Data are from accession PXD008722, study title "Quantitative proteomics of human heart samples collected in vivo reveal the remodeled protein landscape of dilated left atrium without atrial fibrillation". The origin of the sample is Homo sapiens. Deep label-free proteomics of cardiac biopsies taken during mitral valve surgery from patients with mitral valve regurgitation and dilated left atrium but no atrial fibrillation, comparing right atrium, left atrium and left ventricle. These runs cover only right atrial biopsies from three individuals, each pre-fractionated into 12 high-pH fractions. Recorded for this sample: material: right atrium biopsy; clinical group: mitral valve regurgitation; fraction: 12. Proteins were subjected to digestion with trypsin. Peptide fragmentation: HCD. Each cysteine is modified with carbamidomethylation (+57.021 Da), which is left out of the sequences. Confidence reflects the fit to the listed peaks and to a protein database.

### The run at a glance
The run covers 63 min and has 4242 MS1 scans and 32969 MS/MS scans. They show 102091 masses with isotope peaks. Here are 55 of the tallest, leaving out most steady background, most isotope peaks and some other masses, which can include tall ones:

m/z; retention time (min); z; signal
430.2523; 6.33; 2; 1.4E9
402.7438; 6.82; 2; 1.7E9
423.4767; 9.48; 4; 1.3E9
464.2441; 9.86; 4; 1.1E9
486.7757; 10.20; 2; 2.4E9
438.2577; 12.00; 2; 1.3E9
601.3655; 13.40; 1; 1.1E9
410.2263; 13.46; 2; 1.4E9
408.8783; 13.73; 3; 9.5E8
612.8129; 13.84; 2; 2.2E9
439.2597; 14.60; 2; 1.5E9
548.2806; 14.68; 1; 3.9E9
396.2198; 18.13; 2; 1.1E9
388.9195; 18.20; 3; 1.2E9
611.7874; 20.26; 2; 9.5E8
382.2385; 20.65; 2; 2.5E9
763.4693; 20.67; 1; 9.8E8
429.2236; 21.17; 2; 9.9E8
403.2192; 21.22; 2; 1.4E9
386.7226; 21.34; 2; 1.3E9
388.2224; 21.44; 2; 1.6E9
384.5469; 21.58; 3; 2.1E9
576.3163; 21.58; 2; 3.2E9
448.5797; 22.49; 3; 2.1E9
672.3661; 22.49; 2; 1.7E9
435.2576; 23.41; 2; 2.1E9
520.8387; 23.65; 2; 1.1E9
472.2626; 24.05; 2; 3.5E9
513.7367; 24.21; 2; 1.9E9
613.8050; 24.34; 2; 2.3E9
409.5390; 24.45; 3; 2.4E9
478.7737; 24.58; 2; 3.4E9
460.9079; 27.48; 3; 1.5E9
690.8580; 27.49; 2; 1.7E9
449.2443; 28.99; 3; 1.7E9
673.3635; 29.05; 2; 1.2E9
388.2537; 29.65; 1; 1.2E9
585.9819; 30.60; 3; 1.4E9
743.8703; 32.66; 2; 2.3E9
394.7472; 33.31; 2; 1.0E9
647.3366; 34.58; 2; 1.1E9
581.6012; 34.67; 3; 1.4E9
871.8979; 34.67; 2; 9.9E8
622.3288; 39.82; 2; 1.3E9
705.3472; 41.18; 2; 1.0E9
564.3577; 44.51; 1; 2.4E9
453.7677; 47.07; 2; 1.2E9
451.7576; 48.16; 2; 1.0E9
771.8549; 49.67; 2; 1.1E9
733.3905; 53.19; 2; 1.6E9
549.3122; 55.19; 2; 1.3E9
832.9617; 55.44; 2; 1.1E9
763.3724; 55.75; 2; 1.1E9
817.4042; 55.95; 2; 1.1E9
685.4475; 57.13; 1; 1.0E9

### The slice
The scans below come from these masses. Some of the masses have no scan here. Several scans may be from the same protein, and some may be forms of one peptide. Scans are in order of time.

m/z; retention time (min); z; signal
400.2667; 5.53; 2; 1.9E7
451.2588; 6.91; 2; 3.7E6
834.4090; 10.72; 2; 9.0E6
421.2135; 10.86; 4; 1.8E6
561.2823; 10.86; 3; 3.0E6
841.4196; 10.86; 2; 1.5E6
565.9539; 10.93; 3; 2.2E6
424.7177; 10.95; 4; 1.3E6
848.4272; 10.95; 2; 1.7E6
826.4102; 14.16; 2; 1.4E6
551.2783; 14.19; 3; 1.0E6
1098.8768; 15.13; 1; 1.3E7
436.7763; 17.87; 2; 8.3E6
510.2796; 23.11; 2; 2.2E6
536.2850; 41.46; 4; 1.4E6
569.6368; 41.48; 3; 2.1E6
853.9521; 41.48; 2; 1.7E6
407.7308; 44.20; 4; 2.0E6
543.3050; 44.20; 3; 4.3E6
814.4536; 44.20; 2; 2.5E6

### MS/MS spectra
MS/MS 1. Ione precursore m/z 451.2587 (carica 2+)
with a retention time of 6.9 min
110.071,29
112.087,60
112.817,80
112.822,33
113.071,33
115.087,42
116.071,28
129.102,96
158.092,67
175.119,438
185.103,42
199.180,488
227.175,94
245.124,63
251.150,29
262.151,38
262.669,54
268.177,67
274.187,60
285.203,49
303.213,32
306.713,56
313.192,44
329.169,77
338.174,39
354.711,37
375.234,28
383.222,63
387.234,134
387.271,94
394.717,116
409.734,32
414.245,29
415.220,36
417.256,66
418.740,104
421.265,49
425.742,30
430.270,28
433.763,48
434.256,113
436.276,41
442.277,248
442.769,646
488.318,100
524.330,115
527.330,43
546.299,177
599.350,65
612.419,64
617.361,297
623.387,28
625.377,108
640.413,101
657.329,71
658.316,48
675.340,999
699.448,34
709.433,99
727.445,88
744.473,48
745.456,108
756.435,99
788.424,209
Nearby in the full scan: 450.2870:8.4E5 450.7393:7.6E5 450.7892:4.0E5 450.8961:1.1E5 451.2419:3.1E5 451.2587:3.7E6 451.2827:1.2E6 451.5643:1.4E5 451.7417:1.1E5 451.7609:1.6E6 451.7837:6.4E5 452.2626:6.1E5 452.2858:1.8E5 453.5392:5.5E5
Hits:
* LIEENKR - 0.99
Annotation: 675.340 is y5; 199.180 is a2; 175.119 is y1; 788.424 is y6; 546.299 is y4; 394.717 is y6++; 227.175 is b2; 329.169 is y5-H2O++; 657.329 is y5-H2O; 158.092 is y1-NH3; 417.256 is y3; 112.087 is imm R-NH3; 658.316 is y5-NH3; 338.174 is y5++; 303.213 is y2
Looks chimeric with: KRELISR (2+, m/z 451.28): 262.151 is y2; 285.203 is b2; 375.234 is y3; 414.245 is b3; 488.318 is y4; 527.330 is b4; 617.361 is y5; 640.413 is b5; 727.445 is b6

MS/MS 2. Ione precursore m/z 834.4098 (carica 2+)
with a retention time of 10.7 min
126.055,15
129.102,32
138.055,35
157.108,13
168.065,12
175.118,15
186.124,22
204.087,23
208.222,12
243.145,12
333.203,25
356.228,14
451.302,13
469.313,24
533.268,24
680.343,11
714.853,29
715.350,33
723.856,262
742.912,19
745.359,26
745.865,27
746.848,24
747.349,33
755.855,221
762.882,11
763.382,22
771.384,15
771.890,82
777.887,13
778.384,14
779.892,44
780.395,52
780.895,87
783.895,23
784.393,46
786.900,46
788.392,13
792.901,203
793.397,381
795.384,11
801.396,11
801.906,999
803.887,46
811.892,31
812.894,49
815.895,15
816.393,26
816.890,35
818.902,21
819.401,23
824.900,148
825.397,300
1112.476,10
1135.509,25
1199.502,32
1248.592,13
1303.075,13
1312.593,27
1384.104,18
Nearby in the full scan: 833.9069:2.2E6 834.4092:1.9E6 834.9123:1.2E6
Hits:
* LGGKLSSEDKETM(ox)EK - 0.60
* none of these - 0.40
Annotation: 825.397 is parent-H2O++; 129.102 is y1-H2O; 1199.502 is y10; 1312.593 is y11; 1135.509 is y10-CH4SO; 469.313 is b5; 356.228 is b4; 1248.592 is y11-CH4SO; 451.302 is b5-H2O; 1112.476 is y9

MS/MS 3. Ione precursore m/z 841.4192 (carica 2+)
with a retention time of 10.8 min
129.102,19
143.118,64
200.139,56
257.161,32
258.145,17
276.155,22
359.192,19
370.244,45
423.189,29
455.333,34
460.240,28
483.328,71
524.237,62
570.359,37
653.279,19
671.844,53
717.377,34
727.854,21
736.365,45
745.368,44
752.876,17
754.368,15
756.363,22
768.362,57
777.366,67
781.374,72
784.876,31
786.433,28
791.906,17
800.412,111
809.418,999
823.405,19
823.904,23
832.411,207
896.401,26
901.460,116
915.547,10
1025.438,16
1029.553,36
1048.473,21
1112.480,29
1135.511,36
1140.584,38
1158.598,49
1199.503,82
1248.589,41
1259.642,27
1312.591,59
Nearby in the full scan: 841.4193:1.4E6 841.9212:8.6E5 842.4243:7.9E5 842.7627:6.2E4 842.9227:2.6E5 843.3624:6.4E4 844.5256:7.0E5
Hits:
* LGGK(me)LSSEDKETM(ox)EK - 0.90
Annotation: 809.418 is parent-CH4SO++; 832.411 is parent-H2O++; 901.460 is b9; 1199.503 is y10; 781.374 is y6; 483.328 is b5; 143.118 is a2; 524.237 is y4; 1312.591 is y11; 768.362 is b14++; 200.139 is a3; 1158.598 is b11; 370.244 is b4; 1248.589 is y11-CH4SO; 1140.584 is b11-H2O; 570.359 is b6; 1135.511 is y10-CH4SO; 1029.553 is b10; 455.333 is a5; 717.377 is y6-CH4SO; 257.161 is GGK(me) internal; 784.876 is y14++; 1112.480 is y9; 423.189 is y3; 460.240 is y4-CH4SO; 786.433 is b8; 1259.642 is b12; 896.401 is y7; 756.363 is y13++; 276.155 is y2; 1048.473 is y9-CH4SO; 727.854 is y12++; 129.102 is y1-H2O; 359.192 is y3-CH4SO; 653.279 is y5; 258.145 is y2-H2O; 752.876 is y14-CH4SO++; 1025.438 is y8

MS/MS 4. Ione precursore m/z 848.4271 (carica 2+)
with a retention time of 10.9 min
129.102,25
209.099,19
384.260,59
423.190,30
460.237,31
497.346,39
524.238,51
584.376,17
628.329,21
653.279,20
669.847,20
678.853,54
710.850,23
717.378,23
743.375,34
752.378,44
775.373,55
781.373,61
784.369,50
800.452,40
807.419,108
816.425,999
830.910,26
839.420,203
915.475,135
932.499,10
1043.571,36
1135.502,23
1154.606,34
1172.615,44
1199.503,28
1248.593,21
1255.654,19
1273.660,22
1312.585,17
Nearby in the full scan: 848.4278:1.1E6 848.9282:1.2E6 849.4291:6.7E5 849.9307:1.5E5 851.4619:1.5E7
Against scan 3, this peptide measures about 14.02 Da heavier. Recurring here: scan 3's y3, y4, y5, y6, y10 and y11. Moved by the same mass: scan 3's b4 to 384.260, b5 to 497.346, b6 to 584.376, b8 to 800.452, b9 to 915.475.
Hits:
* LGGK(me2)LSSEDKETM(ox)EK - 0.85
* none of these - 0.15
Annotation: 816.425 is parent-CH4SO++; 839.420 is parent-H2O++; 915.475 is b9; 781.373 is y6; 384.260 is b4; 775.373 is b14++; 524.238 is y4; 1172.615 is b11; 800.452 is b8; 497.346 is b5; 1043.571 is b10; 1154.606 is b11-H2O; 460.237 is y4-CH4SO; 423.190 is y3; 1199.503 is y10; 129.102 is y1-H2O; 710.850 is b13++; 1135.502 is y10-CH4SO; 717.378 is y6-CH4SO; 1273.660 is b12; 1248.593 is y11-CH4SO; 628.329 is b12-H2O++; 653.279 is y5; 1255.654 is b12-H2O; 1312.585 is y11; 584.376 is b6

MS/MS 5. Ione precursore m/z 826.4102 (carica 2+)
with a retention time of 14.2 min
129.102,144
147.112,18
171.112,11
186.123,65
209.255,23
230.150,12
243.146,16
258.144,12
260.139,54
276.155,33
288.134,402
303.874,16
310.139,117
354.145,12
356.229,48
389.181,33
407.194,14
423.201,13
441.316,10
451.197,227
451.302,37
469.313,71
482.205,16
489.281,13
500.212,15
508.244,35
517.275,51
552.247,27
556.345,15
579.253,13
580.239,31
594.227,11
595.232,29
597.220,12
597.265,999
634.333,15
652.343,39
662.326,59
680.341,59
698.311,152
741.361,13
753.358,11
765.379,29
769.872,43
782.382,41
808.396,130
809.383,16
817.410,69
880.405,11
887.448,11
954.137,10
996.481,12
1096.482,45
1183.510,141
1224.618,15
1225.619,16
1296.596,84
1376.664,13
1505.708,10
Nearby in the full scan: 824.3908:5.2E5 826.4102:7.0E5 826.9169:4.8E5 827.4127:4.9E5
Compared with scan 3, this peptide measures about 30.02 Da lighter. The peaks in common include scan 3's y2. Moved by the same mass, divided by the ion's charge: scan 3's b14++ to 753.358, y13++ to 741.361, y14++ to 769.872.
Hits:
* LGGKLSSEDKETMEK - 0.99
Annotation: 129.102 is y1-H2O; 1183.510 is y10; 1296.596 is y11; 469.313 is b5; 817.410 is parent-H2O++; 356.229 is b4; 1096.482 is y9; 769.872 is y14++; 451.302 is b5-H2O; 508.244 is y4; 276.155 is y2; 389.181 is y3-H2O; 765.379 is y6; 147.112 is y1; 243.146 is GGK internal; 556.345 is b6; 407.194 is y3; 741.361 is y13++; 1376.664 is b13; 258.144 is y2-H2O; 171.112 is b2; 887.448 is b9; 753.358 is b14++; 880.405 is y7; 1505.708 is b14; 441.316 is a5

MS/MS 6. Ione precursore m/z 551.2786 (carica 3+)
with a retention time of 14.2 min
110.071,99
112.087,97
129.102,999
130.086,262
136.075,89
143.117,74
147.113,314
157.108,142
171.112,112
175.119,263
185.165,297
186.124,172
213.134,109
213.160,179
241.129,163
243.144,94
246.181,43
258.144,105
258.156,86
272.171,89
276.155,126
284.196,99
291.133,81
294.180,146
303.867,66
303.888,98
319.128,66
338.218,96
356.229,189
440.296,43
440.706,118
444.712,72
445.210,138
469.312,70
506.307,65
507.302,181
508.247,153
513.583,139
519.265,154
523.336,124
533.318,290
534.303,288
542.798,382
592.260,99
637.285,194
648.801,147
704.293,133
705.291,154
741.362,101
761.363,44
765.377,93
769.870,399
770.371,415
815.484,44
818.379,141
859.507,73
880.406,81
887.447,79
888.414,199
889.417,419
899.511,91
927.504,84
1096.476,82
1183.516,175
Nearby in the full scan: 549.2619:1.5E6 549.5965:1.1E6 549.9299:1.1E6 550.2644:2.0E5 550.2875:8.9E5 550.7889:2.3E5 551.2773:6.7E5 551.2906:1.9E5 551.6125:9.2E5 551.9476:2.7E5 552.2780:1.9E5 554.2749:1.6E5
The same neutral mass as scan 5, at another charge and at about the same time. Recurring here: that scan's y2, y4, y6, y7, y9, y10, y13++ and y14++.
Hits:
* LGGKLSSEDKETMEK - 0.99
Annotation: 129.102 is y1-H2O; 770.371 is y14++ 13C; 769.870 is y14++; 147.113 is y1; 130.086 is y1-NH3; 637.285 is y5; 356.229 is b4; 1183.516 is y10; 508.247 is y4; 648.801 is y11++; 513.583 is y14+++; 276.155 is y2; 440.706 is y7++; 171.112 is b2; 258.144 is y2-H2O; 741.362 is y13++; 592.260 is y10++; 338.218 is b4-H2O; 243.144 is GGK internal; 765.377 is y6; 1096.476 is y9; 880.406 is y7; 887.447 is b9; 143.117 is a2; 469.312 is b5; 761.363 is y14-NH3++

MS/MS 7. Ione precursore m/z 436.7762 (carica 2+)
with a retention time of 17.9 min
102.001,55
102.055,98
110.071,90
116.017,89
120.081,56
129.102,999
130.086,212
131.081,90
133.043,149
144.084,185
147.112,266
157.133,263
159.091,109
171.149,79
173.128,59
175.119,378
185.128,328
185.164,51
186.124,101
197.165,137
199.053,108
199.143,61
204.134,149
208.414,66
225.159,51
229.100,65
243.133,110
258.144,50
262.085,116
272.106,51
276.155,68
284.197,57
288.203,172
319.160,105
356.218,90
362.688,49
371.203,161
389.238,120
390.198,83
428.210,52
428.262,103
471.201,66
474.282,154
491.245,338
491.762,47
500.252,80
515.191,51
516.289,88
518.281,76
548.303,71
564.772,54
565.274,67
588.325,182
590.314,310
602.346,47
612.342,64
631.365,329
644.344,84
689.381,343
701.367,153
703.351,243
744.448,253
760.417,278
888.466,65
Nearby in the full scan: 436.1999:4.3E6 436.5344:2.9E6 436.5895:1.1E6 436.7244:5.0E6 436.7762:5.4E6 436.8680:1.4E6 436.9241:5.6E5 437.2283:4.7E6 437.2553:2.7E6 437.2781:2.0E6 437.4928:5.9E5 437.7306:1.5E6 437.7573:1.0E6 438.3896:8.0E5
Hits:
* KILELEK - 0.65
* KIIELEK - 0.30
Annotation (best match): 129.102 is y1-H2O; 631.365 is y5; 147.112 is y1; 744.448 is y6; 130.086 is y1-NH3; 389.238 is y3; 428.262 is parent-NH3++; 102.055 is imm E; 518.281 is y4; 276.155 is y2; 225.159 is b2-NH3; 258.144 is y2-H2O
Looks chimeric with: IAVVTADGK (2+, m/z 437.26): 185.128 is b2; 204.134 is y2; 284.197 is b3; 319.160 is y3; 390.198 is y4; 491.245 is y5; 590.314 is y6; 689.381 is y7; 760.417 is y8

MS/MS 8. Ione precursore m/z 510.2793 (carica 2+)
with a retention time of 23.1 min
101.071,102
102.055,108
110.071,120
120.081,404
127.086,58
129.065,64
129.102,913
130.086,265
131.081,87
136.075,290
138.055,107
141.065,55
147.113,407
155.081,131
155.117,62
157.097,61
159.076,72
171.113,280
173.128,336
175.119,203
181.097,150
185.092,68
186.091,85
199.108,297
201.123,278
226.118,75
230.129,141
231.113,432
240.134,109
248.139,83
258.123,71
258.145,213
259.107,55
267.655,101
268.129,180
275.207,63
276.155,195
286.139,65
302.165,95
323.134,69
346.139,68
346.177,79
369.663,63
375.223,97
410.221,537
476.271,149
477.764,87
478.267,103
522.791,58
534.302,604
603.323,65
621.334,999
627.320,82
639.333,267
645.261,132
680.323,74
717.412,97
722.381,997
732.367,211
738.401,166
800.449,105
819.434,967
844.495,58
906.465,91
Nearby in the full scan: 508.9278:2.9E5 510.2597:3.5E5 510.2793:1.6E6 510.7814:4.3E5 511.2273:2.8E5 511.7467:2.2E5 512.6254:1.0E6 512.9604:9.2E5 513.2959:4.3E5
Hits:
* LSPTSPVYR - 0.99
Annotation: 621.334 is y5; 722.381 is y6; 819.434 is y7; 534.302 is y4; 410.221 is y7++; 173.128 is a2; 199.108 is PT internal; 136.075 is imm Y; 171.113 is PT-CO internal; 201.123 is b2; 175.119 is y1; 268.129 is SPT-H2O internal; 181.097 is PT-H2O internal; 267.655 is y4++; 302.165 is y5-H2O++; 906.465 is y8; 185.092 is SP internal; 603.323 is y5-H2O; 286.139 is SPT internal; 157.097 is SP-CO internal
Looks chimeric with: QFSANDKVYTVEK (3+, m/z 510.26): 147.113 is y1; 276.155 is y2; 375.223 is y3; 476.271 is y4; 639.333 is y5; 738.401 is y6

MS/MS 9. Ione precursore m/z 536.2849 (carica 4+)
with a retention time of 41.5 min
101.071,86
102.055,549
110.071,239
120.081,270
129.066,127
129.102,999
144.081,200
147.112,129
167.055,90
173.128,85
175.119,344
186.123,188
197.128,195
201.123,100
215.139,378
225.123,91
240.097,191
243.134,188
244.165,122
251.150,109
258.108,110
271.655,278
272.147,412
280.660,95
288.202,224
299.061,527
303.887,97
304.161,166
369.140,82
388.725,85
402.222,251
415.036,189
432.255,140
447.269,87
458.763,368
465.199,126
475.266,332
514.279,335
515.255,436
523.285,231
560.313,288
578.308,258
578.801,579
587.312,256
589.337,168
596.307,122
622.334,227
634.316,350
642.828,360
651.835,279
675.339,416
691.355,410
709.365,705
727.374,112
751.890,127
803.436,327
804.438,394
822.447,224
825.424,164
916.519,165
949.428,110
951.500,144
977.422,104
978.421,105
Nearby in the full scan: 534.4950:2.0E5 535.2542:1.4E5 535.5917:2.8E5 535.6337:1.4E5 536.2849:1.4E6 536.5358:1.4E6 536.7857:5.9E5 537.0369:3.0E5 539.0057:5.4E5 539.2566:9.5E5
Hits:
* ELLHFSIEQEIKDQKER - 0.99
Annotation: 709.365 is b6-H2O; 578.801 is y9-NH3++; 102.055 is a1; 675.339 is y5; 272.147 is y4-NH3++; 215.139 is a2; 458.763 is y7++; 642.828 is y10-H2O++; 175.119 is y1; 514.279 is y8-H2O++; 475.266 is b4-H2O; 803.436 is y6; 560.313 is y4; 651.835 is y10++; 271.655 is y4-H2O++; 120.081 is imm F; 578.308 is y9-H2O++; 587.312 is y9++; 402.222 is y6++; 110.071 is imm H; 523.285 is y8++; 622.334 is b5-H2O; 822.447 is b7-H2O; 240.097 is EQ-H2O internal; 243.134 is b2; 304.161 is y2; 916.519 is y7; 825.424 is y13++; 951.500 is b8-H2O; 432.255 is y3; 751.890 is y12++; 596.307 is y14+++; 727.374 is b6; 258.108 is EQ internal; 251.150 is LH internal; 201.123 is SI internal; 280.660 is y4++; 225.123 is b2-H2O; 101.071 is imm Q; 173.128 is SI-CO internal

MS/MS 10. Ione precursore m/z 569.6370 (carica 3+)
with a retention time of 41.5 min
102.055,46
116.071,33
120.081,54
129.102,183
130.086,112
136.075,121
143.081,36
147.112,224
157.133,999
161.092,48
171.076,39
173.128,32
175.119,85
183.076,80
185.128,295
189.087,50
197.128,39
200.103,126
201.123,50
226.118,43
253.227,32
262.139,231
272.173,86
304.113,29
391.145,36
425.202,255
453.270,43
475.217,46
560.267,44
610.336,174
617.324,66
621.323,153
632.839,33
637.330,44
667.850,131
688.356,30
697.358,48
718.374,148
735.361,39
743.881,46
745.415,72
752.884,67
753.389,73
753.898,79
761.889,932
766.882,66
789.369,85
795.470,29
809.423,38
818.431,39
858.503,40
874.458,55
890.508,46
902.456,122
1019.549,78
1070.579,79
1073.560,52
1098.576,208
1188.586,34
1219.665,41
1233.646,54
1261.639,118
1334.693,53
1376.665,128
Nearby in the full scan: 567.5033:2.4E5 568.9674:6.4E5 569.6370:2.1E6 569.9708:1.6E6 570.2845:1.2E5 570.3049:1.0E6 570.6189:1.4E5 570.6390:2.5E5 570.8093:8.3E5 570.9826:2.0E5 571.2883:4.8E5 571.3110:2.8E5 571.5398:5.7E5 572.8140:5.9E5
Hits:
* ALSTDSIERLPVYN(deam)K - 0.99
Annotation: 157.133 is a2; 761.889 is y13++; 185.128 is b2; 425.202 is y3; 262.139 is y2; 147.112 is y1; 129.102 is y1-H2O; 610.336 is y10++; 621.323 is y5; 718.374 is y12++; 667.850 is y11++; 136.075 is imm Y; 130.086 is y1-NH3; 1019.549 is y8; 753.389 is y13-H2O++ 13C; 752.884 is y13-H2O++; 1334.693 is y11; 201.123 is LS internal; 189.087 is ST internal; 161.092 is ST-CO internal; 890.508 is y7; 102.055 is imm E; 475.217 is PVYN(deam) internal; 1219.665 is y10; 197.128 is PV internal; 818.431 is y14++; 171.076 is ST-H2O internal; 809.423 is y14-H2O++; 391.145 is STDS internal; 173.128 is LS-CO internal; 688.356 is b7; 304.113 is STD internal

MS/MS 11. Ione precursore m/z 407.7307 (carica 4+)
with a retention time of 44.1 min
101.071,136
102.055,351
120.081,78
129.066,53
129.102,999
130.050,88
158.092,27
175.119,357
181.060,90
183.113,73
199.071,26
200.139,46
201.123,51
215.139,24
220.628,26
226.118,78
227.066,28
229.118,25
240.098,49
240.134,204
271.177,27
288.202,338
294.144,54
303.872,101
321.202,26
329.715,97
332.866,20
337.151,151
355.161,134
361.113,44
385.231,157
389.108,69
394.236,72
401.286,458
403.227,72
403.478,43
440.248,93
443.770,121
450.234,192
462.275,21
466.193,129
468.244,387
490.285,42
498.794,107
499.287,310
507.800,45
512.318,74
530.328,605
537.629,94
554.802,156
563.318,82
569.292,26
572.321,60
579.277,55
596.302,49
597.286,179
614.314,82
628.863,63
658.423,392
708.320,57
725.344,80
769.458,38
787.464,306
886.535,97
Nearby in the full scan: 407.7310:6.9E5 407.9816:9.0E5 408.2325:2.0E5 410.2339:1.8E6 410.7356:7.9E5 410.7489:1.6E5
Hits:
* GADKIEGAIDIREIK - 0.99
Annotation: 129.102 is y1-H2O; 658.423 is y5; 468.244 is b5-NH3; 102.055 is imm E; 499.287 is y9-NH3++; 597.286 is b6-NH3; 101.071 is a2; 355.161 is b4-NH3; 443.770 is y7++; 498.794 is y9-H2O++; 329.715 is y5++; 886.535 is y7; 563.318 is y10-H2O++; 614.314 is b6; 725.344 is b8-NH3; 512.318 is IREI internal; 403.227 is parent-H2O++++; 628.863 is y11++; 572.321 is y10++; 129.066 is b2; 596.302 is b6-H2O; 507.800 is y9++; 403.478 is parent-H2O++++ 13C; 321.202 is y5-NH3++; 462.275 is y12+++

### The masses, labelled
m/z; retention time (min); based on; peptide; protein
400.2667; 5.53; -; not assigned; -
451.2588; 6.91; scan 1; LIEENKR; UACA
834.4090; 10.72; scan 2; LGGKLSSEDKETM(ox)EK (uncertain); HSPA5, if the peptide is right
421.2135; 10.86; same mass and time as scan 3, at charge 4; LGGK(me)LSSEDKETM(ox)EK; HSPA5
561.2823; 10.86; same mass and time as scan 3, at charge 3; LGGK(me)LSSEDKETM(ox)EK; HSPA5
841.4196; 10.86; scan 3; LGGK(me)LSSEDKETM(ox)EK; HSPA5
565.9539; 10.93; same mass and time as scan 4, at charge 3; LGGK(me2)LSSEDKETM(ox)EK; HSPA5
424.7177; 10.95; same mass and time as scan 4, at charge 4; LGGK(me2)LSSEDKETM(ox)EK; HSPA5
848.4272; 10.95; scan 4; LGGK(me2)LSSEDKETM(ox)EK; HSPA5
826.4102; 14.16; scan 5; LGGKLSSEDKETMEK; HSPA5
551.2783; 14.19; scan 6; LGGKLSSEDKETMEK; HSPA5
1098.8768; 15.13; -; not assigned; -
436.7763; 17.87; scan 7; KILELEK (I or L uncertain); MTUS2 (or a close relative)
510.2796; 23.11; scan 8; LSPTSPVYR; MTUS2
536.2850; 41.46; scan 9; ELLHFSIEQEIKDQKER; UACA
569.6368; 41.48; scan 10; ALSTDSIERLPVYN(deam)K; PDK1
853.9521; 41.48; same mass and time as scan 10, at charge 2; ALSTDSIERLPVYN(deam)K; PDK1
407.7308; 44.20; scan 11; GADKIEGAIDIREIK; PLCG1
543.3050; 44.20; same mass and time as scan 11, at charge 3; GADKIEGAIDIREIK; PLCG1
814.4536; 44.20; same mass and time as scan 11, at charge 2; GADKIEGAIDIREIK; PLCG1

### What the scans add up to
- Scans 1 and 9: 2 peptides of Uveal autoantigen with coiled-coil domains and ankyrin repeats (UACA, Q9BZF9). These scans cover residues 584-590 and 1276-1292 of its 1416 residues.
- Scans 7 and 8: 2 peptides of Microtubule-associated tumor suppressor candidate 2 (MTUS2, Q5JR59). These scans cover residues 1259-1265 and 1344-1352 of its 1369 residues. 1 of the peptides could also come from a close relative.